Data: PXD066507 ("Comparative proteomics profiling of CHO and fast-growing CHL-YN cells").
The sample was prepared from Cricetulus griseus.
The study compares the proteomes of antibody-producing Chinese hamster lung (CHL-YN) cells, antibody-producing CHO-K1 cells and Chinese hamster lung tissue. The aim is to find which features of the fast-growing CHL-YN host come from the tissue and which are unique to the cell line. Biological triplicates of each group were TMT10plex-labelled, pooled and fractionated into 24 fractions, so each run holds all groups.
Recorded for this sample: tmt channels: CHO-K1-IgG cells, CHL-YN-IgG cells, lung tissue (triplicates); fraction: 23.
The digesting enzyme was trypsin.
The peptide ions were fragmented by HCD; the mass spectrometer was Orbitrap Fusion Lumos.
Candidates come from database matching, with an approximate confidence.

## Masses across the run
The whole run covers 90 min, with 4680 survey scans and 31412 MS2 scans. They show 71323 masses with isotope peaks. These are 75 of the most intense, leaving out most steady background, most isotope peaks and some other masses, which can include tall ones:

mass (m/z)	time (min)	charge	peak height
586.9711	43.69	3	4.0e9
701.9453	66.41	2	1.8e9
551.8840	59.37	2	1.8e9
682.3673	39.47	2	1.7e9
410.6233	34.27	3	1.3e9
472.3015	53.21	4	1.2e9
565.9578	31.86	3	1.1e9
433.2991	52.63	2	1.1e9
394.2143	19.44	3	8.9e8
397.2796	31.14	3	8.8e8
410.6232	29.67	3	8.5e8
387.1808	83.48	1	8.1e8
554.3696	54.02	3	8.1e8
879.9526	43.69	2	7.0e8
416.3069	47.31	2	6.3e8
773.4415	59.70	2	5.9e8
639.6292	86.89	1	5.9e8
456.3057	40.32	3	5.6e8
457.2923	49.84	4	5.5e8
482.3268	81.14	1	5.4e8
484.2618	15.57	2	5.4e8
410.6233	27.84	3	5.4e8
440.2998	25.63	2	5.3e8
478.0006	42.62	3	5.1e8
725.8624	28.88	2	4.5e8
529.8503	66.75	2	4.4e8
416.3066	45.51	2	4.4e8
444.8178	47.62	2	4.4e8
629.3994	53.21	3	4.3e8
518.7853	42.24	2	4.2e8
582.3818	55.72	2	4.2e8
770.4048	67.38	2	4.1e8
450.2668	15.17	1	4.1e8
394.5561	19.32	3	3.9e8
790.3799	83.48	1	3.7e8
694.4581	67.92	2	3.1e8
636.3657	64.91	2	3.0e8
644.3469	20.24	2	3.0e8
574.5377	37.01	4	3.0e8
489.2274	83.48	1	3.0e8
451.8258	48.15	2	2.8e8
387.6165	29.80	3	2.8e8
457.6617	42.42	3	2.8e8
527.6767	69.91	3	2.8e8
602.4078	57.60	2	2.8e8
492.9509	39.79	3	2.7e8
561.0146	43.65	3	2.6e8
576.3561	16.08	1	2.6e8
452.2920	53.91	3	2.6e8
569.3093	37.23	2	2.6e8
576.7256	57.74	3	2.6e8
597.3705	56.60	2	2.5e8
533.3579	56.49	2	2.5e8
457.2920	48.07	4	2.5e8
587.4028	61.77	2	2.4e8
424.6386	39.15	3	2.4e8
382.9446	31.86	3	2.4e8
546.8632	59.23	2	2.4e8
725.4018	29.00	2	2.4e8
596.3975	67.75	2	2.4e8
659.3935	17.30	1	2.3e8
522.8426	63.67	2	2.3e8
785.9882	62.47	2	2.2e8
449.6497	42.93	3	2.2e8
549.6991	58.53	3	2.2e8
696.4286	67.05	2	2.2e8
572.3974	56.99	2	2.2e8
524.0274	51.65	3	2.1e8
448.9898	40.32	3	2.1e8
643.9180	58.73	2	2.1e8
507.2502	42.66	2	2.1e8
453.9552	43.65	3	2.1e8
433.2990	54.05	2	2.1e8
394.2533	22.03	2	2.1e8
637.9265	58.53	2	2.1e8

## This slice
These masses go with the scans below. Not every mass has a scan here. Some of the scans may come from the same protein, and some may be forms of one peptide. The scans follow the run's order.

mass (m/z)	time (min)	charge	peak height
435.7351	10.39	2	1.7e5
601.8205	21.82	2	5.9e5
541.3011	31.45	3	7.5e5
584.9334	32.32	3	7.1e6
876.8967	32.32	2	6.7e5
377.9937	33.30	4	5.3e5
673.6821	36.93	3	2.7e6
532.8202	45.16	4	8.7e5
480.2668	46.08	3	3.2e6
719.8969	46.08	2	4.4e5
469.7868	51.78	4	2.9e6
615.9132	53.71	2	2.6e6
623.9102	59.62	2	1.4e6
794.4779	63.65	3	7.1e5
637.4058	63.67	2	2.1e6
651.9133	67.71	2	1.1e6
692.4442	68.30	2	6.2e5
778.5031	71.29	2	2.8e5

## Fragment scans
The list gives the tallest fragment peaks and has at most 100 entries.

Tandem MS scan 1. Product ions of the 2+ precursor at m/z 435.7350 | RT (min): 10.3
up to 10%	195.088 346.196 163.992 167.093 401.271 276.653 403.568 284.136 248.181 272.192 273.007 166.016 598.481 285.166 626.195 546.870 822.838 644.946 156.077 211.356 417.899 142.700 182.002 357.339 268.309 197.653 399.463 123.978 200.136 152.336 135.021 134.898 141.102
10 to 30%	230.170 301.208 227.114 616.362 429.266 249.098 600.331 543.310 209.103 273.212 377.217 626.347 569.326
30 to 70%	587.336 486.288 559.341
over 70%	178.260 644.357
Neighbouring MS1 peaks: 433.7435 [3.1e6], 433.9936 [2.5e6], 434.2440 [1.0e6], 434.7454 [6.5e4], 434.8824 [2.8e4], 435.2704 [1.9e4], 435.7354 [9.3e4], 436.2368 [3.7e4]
Peptide call: [+229.1629]-AQGTGHA (almost certain, 98%)
Source protein: Guanylate kinase (Guk1, A0A9J7JVU2)
What each peak is: 227.114 = y2 +HA; 284.136 = y3 +G; 301.208 = b1 +[+229.1629]-A; 429.266 = b2 +Q; 486.288 = b3 +G; 587.336 = b4 +T; 644.357 = b5 +G; 209.103 = y2-H2O; 569.326 = b4-H2O; 626.347 = b5-H2O; 273.212 = a1; 401.271 = a2; 559.341 = a4; 616.362 = a5; 167.093 = int(GH-CO); 195.088 = int(GH); 230.170 = tag ion

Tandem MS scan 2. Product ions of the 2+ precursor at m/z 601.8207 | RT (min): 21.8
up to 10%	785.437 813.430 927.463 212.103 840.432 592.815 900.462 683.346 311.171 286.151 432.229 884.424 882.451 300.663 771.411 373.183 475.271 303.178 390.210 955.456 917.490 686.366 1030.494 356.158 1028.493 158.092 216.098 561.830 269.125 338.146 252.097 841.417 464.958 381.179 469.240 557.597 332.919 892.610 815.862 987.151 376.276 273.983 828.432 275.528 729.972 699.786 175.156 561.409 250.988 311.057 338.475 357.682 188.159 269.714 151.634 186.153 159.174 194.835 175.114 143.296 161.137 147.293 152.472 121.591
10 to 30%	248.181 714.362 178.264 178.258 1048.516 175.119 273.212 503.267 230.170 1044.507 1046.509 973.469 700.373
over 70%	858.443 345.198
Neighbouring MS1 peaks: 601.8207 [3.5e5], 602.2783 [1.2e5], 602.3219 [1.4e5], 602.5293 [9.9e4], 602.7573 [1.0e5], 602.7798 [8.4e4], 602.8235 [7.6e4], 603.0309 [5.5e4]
Peptide call: [+229.1629]-N[+0.9840]SAPNVSQR (almost certain, 99%)
Source protein: Mixed lineage kinase domain-like (Mlkl, G3I373)
What each peak is: 175.119 = y1 +R; 303.178 = y2 +Q; 390.210 = y3 +S; 700.373 = y6 +PNV; 771.411 = y7 +A; 858.443 = y8 +S; 345.198 = b1 +[+229.1629]-N[+0.9840]; 432.229 = b2 +S; 503.267 = b3 +A; 714.362 = b5 +PN; 813.430 = b6 +V; 900.462 = b7 +S; 158.092 = y1-NH3; 286.151 = y2-NH3; 373.183 = y3-NH3; 683.346 = y6-NH3; 840.432 = y8-H2O; 841.417 = y8-NH3; 882.451 = b7-H2O; 475.271 = a3; 686.366 = a5; 785.437 = a6; 592.815 = prec-H2O^2; 212.103 = int(PN); 216.098 = int(SQ); 311.171 = int(PNV); 230.170 = tag ion

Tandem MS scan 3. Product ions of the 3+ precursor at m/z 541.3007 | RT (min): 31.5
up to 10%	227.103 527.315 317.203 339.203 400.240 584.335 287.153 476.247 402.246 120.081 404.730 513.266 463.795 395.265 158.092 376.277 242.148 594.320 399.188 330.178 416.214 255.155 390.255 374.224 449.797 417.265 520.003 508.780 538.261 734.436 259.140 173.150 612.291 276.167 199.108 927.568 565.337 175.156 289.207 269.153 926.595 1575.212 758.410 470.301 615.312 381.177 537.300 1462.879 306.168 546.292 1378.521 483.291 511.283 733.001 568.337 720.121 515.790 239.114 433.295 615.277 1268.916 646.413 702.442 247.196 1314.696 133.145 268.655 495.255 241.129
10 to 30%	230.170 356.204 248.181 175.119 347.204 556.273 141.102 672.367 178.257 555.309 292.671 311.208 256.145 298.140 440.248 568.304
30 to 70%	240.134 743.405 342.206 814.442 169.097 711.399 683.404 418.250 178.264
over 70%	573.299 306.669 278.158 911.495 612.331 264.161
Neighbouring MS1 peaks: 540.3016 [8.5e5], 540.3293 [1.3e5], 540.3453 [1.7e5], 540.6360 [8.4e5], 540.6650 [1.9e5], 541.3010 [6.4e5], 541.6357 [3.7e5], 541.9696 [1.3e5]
Peptide call: [+229.1629]-STHGVPAAVPEATR (almost certain, 99%)
Source protein: Double-stranded RNA-specific adenosine deaminase (Adar, G3HBY8)
What each peak is: 175.119 = y1 +R; 276.167 = y2 +T; 347.204 = y3 +A; 476.247 = y4 +E; 573.299 = y5 +P; 287.153 = y5^2; 672.367 = y6 +V; 743.405 = y7 +A; 814.442 = y8 +A; 911.495 = y9 +P; 317.203 = b1 +[+229.1629]-S; 418.250 = b2 +T; 555.309 = b3 +H; 278.158 = b3^2; 612.331 = b4 +G; 306.669 = b4^2; 711.399 = b5 +V; 356.204 = b5^2; 404.730 = b6^2 +P; 440.248 = b7^2 +A; 158.092 = y1-NH3; 259.140 = y2-NH3; 330.178 = y3-NH3; 556.273 = y5-NH3; 400.240 = b2-H2O; 537.300 = b3-H2O; 269.153 = b3-H2O^2; 594.320 = b4-H2O; 289.207 = a1; 390.255 = a2; 527.315 = a3; 584.335 = a4; 683.404 = a5; 141.102 = int(PA-CO); 169.097 = int(PA); 199.108 = int(PE-CO); 227.103 = int(PE); 239.114 = int(TH); 240.134 = int(PAA); 242.148 = int(AAV); 298.140 = int(PEA); 339.203 = int(VPAA); 399.188 = int(PEAT); 230.170 = tag ion

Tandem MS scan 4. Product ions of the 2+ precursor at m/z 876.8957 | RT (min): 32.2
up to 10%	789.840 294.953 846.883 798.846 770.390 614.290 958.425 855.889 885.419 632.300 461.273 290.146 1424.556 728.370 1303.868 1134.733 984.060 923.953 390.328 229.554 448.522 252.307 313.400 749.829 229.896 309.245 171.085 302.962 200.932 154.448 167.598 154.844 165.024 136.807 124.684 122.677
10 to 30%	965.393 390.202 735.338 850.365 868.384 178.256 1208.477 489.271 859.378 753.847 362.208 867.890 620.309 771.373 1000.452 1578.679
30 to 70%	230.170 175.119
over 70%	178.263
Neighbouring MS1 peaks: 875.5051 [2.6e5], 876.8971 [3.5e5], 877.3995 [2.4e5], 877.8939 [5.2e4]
Peptide call: [+229.1629]-C[+57.0215]VMDDDNEVRDR (almost certain, 99%)
Source protein: Coatomer subunit gamma (Copg1, G3HID3)
What each peak is: 175.119 = y1 +R; 290.146 = y2 +D; 390.202 = b1 +[+229.1629]-C[+57.0215]; 489.271 = b2 +V; 620.309 = b3 +M; 735.338 = b4 +D; 850.365 = b5 +D; 965.393 = b6 +D; 1208.477 = b8 +NE; 1578.679 = b11 +VRD; 789.840 = b11^2; 770.390 = y6-H2O; 771.373 = y6-NH3; 885.419 = y7-H2O; 1000.452 = y8-H2O; 362.208 = a1; 461.273 = a2; 867.890 = prec-H2O^2; 868.384 = prec-NH3^2; 230.170 = tag ion

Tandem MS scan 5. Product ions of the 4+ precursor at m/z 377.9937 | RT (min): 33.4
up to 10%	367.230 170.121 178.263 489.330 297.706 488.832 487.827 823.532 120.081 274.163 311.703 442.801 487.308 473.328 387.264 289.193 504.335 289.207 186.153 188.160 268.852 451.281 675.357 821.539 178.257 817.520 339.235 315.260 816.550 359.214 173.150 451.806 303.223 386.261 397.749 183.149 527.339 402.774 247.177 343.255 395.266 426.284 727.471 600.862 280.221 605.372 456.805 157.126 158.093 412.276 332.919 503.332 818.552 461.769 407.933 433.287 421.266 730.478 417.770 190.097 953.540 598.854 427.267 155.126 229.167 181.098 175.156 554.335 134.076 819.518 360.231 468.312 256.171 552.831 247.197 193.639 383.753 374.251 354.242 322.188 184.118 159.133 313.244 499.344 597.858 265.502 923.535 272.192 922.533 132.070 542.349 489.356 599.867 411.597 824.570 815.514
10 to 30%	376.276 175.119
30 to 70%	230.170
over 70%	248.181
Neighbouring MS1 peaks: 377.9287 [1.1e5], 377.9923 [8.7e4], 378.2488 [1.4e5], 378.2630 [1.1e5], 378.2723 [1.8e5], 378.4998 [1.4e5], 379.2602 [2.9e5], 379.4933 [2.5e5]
Peptide call: unknown

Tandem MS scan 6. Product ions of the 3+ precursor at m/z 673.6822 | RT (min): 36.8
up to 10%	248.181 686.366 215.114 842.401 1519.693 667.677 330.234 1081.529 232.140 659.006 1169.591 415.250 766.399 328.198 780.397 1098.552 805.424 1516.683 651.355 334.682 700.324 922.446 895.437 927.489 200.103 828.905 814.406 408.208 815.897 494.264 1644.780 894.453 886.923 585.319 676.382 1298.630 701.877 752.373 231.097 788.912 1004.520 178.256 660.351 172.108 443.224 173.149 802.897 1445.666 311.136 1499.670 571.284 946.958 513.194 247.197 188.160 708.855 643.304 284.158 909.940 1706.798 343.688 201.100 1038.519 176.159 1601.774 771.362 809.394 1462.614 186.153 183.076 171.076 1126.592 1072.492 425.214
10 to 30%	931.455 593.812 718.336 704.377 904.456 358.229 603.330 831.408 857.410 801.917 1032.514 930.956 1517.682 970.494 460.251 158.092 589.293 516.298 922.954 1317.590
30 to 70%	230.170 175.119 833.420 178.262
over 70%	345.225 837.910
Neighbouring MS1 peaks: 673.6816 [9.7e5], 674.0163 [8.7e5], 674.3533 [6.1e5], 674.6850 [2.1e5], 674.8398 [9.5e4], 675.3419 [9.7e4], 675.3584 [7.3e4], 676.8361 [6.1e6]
Peptide call: [+229.1629]-QGTSTEAQLREEDLGR (almost certain, 99%)
Source protein: Rab11 family-interacting protein 1 (Rab11fip1, A0A9J7F4Y3)
What each peak is: 175.119 = y1 +R; 232.140 = y2 +G; 345.225 = y3 +L; 460.251 = y4 +D; 589.293 = y5 +E; 718.336 = y6 +E; 494.264 = y8^2 +LR; 593.812 = y10^2 +AQ; 708.855 = y12^2 +TE; 752.373 = y13^2 +S; 802.897 = y14^2 +T; 831.408 = y15^2 +G; 358.229 = b1 +[+229.1629]-Q; 415.250 = b2 +G; 516.298 = b3 +T; 603.330 = b4 +S; 704.377 = b5 +T; 833.420 = b6 +E; 904.456 = b7 +A; 1032.514 = b8 +Q; 651.355 = b10^2 +LR; 780.397 = b12^2 +EE; 837.910 = b13^2 +D; 894.453 = b14^2 +L; 922.954 = b15^2 +G; 158.092 = y1-NH3; 215.114 = y2-NH3; 328.198 = y3-NH3; 443.224 = y4-NH3; 571.284 = y5-H2O; 700.324 = y6-H2O; 857.410 = y7-NH3; 970.494 = y8-NH3; 1098.552 = y9-NH3; 1169.591 = y10-NH3; 1298.630 = y11-NH3; 1644.780 = y15-NH3; 585.319 = b4-H2O; 686.366 = b5-H2O; 828.905 = b13-H2O^2; 330.234 = a1; 676.382 = a5; 805.424 = a6; 1004.520 = a8; 667.677 = prec-H2O^3; 172.108 = int(AQ-CO); 200.103 = int(AQ); 231.097 = int(TE); 230.170 = tag ion

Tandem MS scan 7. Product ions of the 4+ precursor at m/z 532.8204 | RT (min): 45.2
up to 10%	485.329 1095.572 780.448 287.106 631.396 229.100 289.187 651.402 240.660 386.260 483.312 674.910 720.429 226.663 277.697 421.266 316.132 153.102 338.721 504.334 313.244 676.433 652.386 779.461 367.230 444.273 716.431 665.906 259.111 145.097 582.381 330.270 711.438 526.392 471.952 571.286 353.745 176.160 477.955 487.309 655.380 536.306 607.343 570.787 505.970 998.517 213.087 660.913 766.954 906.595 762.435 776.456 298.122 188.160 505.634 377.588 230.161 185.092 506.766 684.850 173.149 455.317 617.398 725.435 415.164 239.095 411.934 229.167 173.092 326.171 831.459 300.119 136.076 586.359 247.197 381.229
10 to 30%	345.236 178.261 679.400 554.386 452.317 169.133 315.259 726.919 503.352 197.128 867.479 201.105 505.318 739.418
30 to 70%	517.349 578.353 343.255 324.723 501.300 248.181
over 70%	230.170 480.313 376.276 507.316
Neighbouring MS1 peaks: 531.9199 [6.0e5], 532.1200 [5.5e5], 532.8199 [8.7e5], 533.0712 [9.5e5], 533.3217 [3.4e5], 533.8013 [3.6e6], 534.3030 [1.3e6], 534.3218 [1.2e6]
Peptide call: [+229.1629]-LHPVK[+229.1629]PMSTTAMK[+229.1629] (almost certain, 99%)
Source protein: Rab11 family-interacting protein 1 (Rab11fip1, A0A9J7F4Y3)
What each peak is: 376.276 = y1 +K[+229.1629]; 507.316 = y2 +M; 578.353 = y3 +A; 679.400 = y4 +T; 780.448 = y5 +T; 867.479 = y6 +S; 998.517 = y7 +M; 1095.572 = y8 +P; 726.919 = y9^2 +K[+229.1629]; 776.456 = y10^2 +V; 343.255 = b1 +[+229.1629]-L; 480.313 = b2 +H; 240.660 = b2^2; 289.187 = b3^2 +P; 676.433 = b4 +V; 338.721 = b4^2; 517.349 = b5^2 +K[+229.1629]; 345.236 = b5^3; 377.588 = b6^3 +P; 631.396 = b7^2 +M; 421.266 = b7^3; 674.910 = b8^2 +S; 725.435 = b9^2 +T; 762.435 = y5-H2O; 665.906 = b8-H2O^2; 716.431 = b9-H2O^2; 766.954 = b10-H2O^2; 315.259 = a1; 452.317 = a2; 145.097 = int(TA-CO); 169.133 = int(PV-CO); 173.092 = int(TA); 197.128 = int(PV); 201.105 = int(PM-CO); 229.100 = int(PM); 298.122 = int(PMS-H2O); 316.132 = int(PMS); 455.317 = int(K[+229.1629]P); 554.386 = int(PVK[+229.1629]); 586.359 = int(K[+229.1629]PM); 230.170 = tag ion

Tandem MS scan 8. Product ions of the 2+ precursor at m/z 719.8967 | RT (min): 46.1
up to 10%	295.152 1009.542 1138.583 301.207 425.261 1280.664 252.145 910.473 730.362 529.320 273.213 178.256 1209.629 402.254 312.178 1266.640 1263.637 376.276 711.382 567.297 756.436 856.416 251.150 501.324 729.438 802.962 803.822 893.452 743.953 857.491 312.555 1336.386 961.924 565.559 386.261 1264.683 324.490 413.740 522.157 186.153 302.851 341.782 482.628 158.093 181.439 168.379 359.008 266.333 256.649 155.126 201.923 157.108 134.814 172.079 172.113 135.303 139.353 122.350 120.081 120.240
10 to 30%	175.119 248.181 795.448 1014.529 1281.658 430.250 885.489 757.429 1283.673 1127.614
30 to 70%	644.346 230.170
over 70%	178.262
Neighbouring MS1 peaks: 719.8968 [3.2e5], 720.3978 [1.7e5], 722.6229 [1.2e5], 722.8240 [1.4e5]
Peptide call: [+229.1629]-AEVDLQELHR (almost certain, 99%)
Source protein: Rab11 family-interacting protein 1 (Rab11fip1, A0A9J7F4Y3)
What each peak is: 175.119 = y1 +R; 312.178 = y2 +H; 425.261 = y3 +L; 795.448 = y6 +LQE; 910.473 = y7 +D; 1009.542 = y8 +V; 1138.583 = y9 +E; 301.207 = b1 +[+229.1629]-A; 430.250 = b2 +E; 529.320 = b3 +V; 644.346 = b4 +D; 757.429 = b5 +L; 885.489 = b6 +Q; 1014.529 = b7 +E; 1127.614 = b8 +L; 1264.683 = b9 +H; 157.108 = y1-H2O; 158.093 = y1-NH3; 295.152 = y2-NH3; 893.452 = y7-NH3; 273.213 = a1; 402.254 = a2; 501.324 = a3; 729.438 = a5; 857.491 = a6; 711.382 = prec-NH3^2; 251.150 = int(LH); 230.170 = tag ion

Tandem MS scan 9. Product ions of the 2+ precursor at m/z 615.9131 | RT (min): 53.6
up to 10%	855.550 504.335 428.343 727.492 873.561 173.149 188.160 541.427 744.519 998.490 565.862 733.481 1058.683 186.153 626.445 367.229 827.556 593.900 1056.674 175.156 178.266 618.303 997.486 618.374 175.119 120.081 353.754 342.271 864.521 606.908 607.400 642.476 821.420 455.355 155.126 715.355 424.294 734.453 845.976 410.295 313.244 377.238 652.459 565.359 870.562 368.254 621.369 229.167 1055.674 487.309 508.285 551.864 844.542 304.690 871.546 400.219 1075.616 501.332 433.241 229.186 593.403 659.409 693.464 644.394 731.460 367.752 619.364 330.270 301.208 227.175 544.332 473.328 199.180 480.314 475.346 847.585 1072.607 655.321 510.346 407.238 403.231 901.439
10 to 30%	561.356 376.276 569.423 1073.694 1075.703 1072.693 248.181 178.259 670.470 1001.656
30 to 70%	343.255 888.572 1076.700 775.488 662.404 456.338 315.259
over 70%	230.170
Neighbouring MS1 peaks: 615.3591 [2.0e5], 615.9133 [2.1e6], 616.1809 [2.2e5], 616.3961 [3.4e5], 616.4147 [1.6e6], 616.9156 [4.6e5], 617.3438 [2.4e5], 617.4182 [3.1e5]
Peptide call: [+229.1629]-IILTGQK[+229.1629] (almost certain, 99%)
Source protein: Deubiquitinating protein VCPIP1 (Vcpip1, A0A8C2LPT1)
What each peak is: 376.276 = y1 +K[+229.1629]; 504.335 = y2 +Q; 561.356 = y3 +G; 662.404 = y4 +T; 775.488 = y5 +L; 888.572 = y6 +I; 343.255 = b1 +[+229.1629]-I; 456.338 = b2 +I; 569.423 = b3 +L; 670.470 = b4 +T; 727.492 = b5 +G; 855.550 = b6 +Q; 487.309 = y2-NH3; 544.332 = y3-NH3; 644.394 = y4-H2O; 870.562 = y6-H2O; 871.546 = y6-NH3; 652.459 = b4-H2O; 315.259 = a1; 428.343 = a2; 541.427 = a3; 642.476 = a4; 827.556 = a6; 606.908 = prec-H2O^2; 607.400 = prec-NH3^2; 199.180 = int(IL-CO); 227.175 = int(IL); 400.219 = int(LTGQ); 230.170 = tag ion
Probable second peptide in the scan: [+229.1629]-FK[+229.1629]LPGQPPASMGR, 3+, precursor 615.36. Ions: 175.119 = y1; 618.303 = y6; 715.355 = y7; 847.585 = b3; 997.486 = y10; 1001.656 = b5

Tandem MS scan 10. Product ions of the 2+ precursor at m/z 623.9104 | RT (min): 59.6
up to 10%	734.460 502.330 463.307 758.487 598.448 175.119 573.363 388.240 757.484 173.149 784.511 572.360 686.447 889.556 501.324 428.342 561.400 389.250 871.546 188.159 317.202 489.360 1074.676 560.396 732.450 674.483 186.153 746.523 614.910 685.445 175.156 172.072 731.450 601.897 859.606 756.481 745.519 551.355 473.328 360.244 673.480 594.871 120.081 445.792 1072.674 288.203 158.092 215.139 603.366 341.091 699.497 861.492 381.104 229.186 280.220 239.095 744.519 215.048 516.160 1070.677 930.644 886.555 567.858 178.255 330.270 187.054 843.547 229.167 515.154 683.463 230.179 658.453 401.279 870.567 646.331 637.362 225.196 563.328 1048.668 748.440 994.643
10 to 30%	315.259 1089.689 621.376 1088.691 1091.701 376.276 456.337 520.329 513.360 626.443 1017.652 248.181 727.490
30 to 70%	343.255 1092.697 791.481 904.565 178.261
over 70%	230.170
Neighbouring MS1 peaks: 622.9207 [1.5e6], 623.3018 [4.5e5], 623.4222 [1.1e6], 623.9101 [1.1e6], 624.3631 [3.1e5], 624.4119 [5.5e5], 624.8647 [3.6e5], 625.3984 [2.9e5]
Peptide call: [+229.1629]-LLGLTGSK[+229.1629] (almost certain, 99%)
Source protein: Protein SCO2 homolog, mitochondrial (LOC103162003, A0A9J7GS35)
What each peak is: 376.276 = y1 +K[+229.1629]; 463.307 = y2 +S; 520.329 = y3 +G; 621.376 = y4 +T; 734.460 = y5 +L; 791.481 = y6 +G; 904.565 = y7 +L; 343.255 = b1 +[+229.1629]-L; 456.337 = b2 +L; 513.360 = b3 +G; 626.443 = b4 +L; 727.490 = b5 +T; 784.511 = b6 +G; 871.546 = b7 +S; 603.366 = y4-H2O; 886.555 = y7-H2O; 315.259 = a1; 428.342 = a2; 598.448 = a4; 699.497 = a5; 843.547 = a7; 614.910 = prec-H2O^2; 230.170 = tag ion
Probable second peptide in the scan: [+229.1629]-SALALAIK[+229.1629], 2+, precursor 622.92. Ions: 388.240 = b2; 489.360 = y2; 501.324 = b3; 560.396 = y3; 572.360 = b4; 673.480 = y4; 685.445 = b5; 744.519 = y5; 756.481 = b6

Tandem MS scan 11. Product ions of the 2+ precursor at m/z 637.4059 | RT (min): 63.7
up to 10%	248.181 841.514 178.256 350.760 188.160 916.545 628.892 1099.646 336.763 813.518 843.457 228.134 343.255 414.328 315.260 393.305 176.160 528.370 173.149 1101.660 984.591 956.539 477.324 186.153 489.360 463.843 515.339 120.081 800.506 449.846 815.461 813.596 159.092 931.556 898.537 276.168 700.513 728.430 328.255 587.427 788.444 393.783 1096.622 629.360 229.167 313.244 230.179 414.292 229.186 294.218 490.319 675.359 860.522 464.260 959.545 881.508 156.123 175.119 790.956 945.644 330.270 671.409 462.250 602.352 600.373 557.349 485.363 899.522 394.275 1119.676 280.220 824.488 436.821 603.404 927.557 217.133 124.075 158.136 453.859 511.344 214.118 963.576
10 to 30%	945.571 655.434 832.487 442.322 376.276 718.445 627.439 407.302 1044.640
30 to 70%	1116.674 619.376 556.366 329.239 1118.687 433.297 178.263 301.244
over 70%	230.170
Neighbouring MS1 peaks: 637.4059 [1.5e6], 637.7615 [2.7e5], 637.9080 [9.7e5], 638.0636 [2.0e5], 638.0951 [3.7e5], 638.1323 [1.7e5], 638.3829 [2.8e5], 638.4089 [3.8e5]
Peptide call: [+229.1629]-VLNVWGK[+229.1629] (almost certain, 99%)
Source protein: Myoglobin (Mb, G3ILQ5)
What each peak is: 376.276 = y1 +K[+229.1629]; 433.297 = y2 +G; 619.376 = y3 +W; 718.445 = y4 +V; 832.487 = y5 +N; 945.571 = y6 +L; 329.239 = b1 +[+229.1629]-V; 442.322 = b2 +L; 556.366 = b3 +N; 655.434 = b4 +V; 841.514 = b5 +W; 898.537 = b6 +G; 602.352 = y3-NH3; 815.461 = y5-NH3; 824.488 = b5-NH3; 881.508 = b6-NH3; 301.244 = a1; 414.328 = a2; 528.370 = a3; 627.439 = a4; 813.518 = a5; 628.892 = prec-NH3^2; 214.118 = int(NV); 228.134 = int(LN); 159.092 = immonium W; 230.170 = tag ion

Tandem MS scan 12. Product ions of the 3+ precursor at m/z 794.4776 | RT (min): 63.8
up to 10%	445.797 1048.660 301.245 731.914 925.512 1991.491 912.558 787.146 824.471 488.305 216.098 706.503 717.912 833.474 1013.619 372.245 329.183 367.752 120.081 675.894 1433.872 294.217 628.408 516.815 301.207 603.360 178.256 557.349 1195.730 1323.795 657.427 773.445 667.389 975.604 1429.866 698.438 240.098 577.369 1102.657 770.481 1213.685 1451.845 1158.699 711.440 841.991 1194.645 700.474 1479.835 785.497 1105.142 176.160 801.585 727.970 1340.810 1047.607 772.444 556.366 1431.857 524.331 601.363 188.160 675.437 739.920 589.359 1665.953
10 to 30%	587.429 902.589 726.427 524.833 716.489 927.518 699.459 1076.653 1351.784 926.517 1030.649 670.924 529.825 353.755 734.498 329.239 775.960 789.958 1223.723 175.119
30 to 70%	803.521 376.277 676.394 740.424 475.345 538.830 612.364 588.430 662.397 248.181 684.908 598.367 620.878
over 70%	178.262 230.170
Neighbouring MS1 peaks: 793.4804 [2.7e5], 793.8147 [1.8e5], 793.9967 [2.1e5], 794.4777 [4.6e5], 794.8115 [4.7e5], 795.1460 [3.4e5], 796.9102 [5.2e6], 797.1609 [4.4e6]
Peptide call: [+229.1629]-K[+229.1629]FPSGTFQQVSQLVK[+229.1629] (almost certain, 99%)
Source protein: Vitamin D-binding protein (I79_023286, G3IHJ6)
What each peak is: 376.277 = y1 +K[+229.1629]; 475.345 = y2 +V; 588.430 = y3 +L; 716.489 = y4 +Q; 803.521 = y5 +S; 902.589 = y6 +V; 1030.649 = y7 +Q; 1158.699 = y8 +Q; 824.471 = y13^2; 587.429 = b1 +[+229.1629]-K[+229.1629]; 294.217 = b1^2; 734.498 = b2 +F; 367.752 = b2^2; 975.604 = b5 +PSG; 488.305 = b5^2; 1076.653 = b6 +T; 538.830 = b6^2; 1223.723 = b7 +F; 612.364 = b7^2; 1351.784 = b8 +Q; 676.394 = b8^2; 1479.835 = b9 +Q; 740.424 = b9^2; 789.958 = b10^2 +V; 1665.953 = b11 +S; 833.474 = b11^2; 699.459 = y4-NH3; 1013.619 = y7-NH3; 529.825 = b6-H2O^2; 603.360 = b7-H2O^2; 667.389 = b8-H2O^2; 731.914 = b9-NH3^2; 706.503 = a2; 1048.660 = a6; 1195.730 = a7; 1451.845 = a9; 216.098 = int(SQ); 329.183 = int(SQL); 120.081 = immonium F; 230.170 = tag ion

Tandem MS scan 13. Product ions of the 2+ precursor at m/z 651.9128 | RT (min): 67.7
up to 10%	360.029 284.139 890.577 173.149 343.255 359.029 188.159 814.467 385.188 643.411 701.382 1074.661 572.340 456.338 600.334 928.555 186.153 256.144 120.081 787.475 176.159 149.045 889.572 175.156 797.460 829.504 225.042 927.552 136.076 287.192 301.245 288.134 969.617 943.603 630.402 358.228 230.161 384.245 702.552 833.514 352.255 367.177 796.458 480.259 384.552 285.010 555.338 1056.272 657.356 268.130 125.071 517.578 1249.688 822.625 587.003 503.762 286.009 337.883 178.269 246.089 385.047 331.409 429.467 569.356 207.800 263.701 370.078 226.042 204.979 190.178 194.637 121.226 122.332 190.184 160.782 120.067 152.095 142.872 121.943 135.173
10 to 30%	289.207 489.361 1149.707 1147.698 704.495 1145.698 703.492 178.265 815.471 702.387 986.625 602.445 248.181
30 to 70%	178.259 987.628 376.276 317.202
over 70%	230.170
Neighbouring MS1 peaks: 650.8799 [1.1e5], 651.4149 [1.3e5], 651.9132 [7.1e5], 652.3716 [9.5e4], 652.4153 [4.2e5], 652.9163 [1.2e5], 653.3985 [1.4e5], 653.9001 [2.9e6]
Peptide call: [+229.1629]-SPWTLLK[+229.1629] (almost certain, 99%)
Source protein: Mixed lineage kinase domain-like (Mlkl, G3I373)
What each peak is: 376.276 = y1 +K[+229.1629]; 489.361 = y2 +L; 602.445 = y3 +L; 703.492 = y4 +T; 889.572 = y5 +W; 986.625 = y6 +P; 317.202 = b1 +[+229.1629]-S; 600.334 = b3 +PW; 701.382 = b4 +T; 814.467 = b5 +L; 927.552 = b6 +L; 796.458 = b5-H2O; 289.207 = a1; 572.340 = a3; 367.177 = int(PWT-H2O); 385.188 = int(PWT); 230.170 = tag ion

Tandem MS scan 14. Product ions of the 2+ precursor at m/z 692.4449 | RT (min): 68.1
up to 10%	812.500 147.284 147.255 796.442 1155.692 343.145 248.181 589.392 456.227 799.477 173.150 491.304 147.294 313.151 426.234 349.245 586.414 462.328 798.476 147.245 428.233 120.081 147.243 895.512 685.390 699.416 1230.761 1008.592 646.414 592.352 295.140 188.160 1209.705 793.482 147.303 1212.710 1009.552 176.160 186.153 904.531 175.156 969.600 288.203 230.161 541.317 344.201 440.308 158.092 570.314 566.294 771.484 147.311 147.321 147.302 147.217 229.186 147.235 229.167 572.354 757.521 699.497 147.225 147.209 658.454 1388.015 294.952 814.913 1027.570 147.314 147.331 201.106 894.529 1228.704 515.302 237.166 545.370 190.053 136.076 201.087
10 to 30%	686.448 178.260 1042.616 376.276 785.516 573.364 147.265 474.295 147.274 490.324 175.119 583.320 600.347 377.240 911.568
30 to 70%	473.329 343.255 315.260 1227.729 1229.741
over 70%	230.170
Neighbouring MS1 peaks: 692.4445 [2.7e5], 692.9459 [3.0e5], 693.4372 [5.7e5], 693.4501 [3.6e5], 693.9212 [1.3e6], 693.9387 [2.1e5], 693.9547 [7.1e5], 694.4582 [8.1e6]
Peptide call: [+229.1629]-LPMNLLPK[+229.1629] (almost certain, 99%)
Source protein: Deubiquitinating protein VCPIP1 (Vcpip1, A0A8C2LPT1)
What each peak is: 376.276 = y1 +K[+229.1629]; 473.329 = y2 +P; 586.414 = y3 +L; 699.497 = y4 +L; 343.255 = b1 +[+229.1629]-L; 440.308 = b2 +P; 685.390 = b4 +MN; 798.476 = b5 +L; 911.568 = b6 +L; 894.529 = b6-NH3; 315.260 = a1; 343.145 = int(PMN); 456.227 = int(PMNL); 230.170 = tag ion
Probable second peptide in the scan: [+229.1629]-IMVLVPSQLR, 2+, precursor 692.93. Ions: 175.119 = y1; 288.203 = y2; 474.295 = b2; 573.364 = b3; 600.347 = y5; 686.448 = b4; 699.416 = y6; 785.516 = b5; 812.500 = y7; 969.600 = b7; 1042.616 = y9

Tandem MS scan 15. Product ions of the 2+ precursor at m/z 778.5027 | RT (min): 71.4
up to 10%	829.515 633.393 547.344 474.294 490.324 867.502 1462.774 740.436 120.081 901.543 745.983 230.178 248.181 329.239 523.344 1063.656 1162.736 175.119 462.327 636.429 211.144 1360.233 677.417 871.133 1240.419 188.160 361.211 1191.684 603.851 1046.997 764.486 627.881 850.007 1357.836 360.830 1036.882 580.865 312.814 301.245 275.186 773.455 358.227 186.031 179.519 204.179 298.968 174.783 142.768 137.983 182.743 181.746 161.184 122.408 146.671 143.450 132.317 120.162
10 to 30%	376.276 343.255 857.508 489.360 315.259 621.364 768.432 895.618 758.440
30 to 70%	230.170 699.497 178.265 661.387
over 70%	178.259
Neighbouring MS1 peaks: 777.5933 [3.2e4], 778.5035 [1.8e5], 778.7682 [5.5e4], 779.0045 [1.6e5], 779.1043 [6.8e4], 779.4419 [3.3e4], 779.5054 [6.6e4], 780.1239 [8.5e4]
Peptide call: [+229.1629]-LFGNPVPILK[+229.1629] (almost certain, 99%)
Source protein: Progranulin (Grn, A0A8C2QF35)
What each peak is: 376.276 = y1 +K[+229.1629]; 489.360 = y2 +L; 699.497 = y4 +PI; 895.618 = y6 +PV; 343.255 = b1 +[+229.1629]-L; 490.324 = b2 +F; 547.344 = b3 +G; 661.387 = b4 +N; 758.440 = b5 +P; 857.508 = b6 +V; 740.436 = b5-H2O; 315.259 = a1; 462.327 = a2; 633.393 = a4; 829.515 = a6; 120.081 = immonium F; 230.170 = tag ion

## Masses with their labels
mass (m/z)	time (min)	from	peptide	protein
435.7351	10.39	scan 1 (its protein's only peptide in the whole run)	[+229.1629]-AQGTGHA	Guk1 (rests on one peptide)
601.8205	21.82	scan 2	[+229.1629]-N[+0.9840]SAPNVSQR	Mlkl
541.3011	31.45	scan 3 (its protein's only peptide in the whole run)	[+229.1629]-STHGVPAAVPEATR	Adar (rests on one peptide)
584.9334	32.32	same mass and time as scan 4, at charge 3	[+229.1629]-C[+57.0215]VMDDDNEVRDR	Copg1
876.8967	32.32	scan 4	[+229.1629]-C[+57.0215]VMDDDNEVRDR	Copg1
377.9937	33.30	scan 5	unknown	-
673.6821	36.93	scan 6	[+229.1629]-QGTSTEAQLREEDLGR	Rab11fip1
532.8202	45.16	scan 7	[+229.1629]-LHPVK[+229.1629]PMSTTAMK[+229.1629]	Rab11fip1
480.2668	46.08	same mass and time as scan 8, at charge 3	[+229.1629]-AEVDLQELHR	Rab11fip1
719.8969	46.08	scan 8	[+229.1629]-AEVDLQELHR	Rab11fip1
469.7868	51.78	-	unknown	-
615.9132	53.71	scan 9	[+229.1629]-IILTGQK[+229.1629]	Vcpip1
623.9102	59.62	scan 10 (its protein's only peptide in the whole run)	[+229.1629]-LLGLTGSK[+229.1629]	Protein SCO2 homolog, mitochondrial (A0A9J7GS35) (rests on one peptide)
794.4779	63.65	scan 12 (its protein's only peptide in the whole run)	[+229.1629]-K[+229.1629]FPSGTFQQVSQLVK[+229.1629]	Vitamin D-binding protein (G3IHJ6) (rests on one peptide)
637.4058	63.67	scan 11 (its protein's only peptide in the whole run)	[+229.1629]-VLNVWGK[+229.1629]	Myoglobin (G3ILQ5) (rests on one peptide)
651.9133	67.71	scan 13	[+229.1629]-SPWTLLK[+229.1629]	Mlkl
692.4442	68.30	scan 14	[+229.1629]-LPMNLLPK[+229.1629]	Vcpip1
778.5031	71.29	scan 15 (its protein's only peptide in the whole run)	[+229.1629]-LFGNPVPILK[+229.1629]	Grn (rests on one peptide)

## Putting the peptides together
- Scans 2 and 13: 2 peptides of Mixed lineage kinase domain-like (Mlkl, G3I373). These scans cover residues 121-129 and 193-199 of its 484 residues.
- Scans 6, 7 and 8: 3 peptides of Rab11 family-interacting protein 1 (Rab11fip1, A0A9J7F4Y3). These scans cover residues 109-118, 461-476 and 1134-1146 of its 1241 residues.
- Scans 9 and 14: 2 peptides of Deubiquitinating protein VCPIP1 (Vcpip1, A0A8C2LPT1). These scans cover residues 368-375 and 691-697 of its 1221 residues.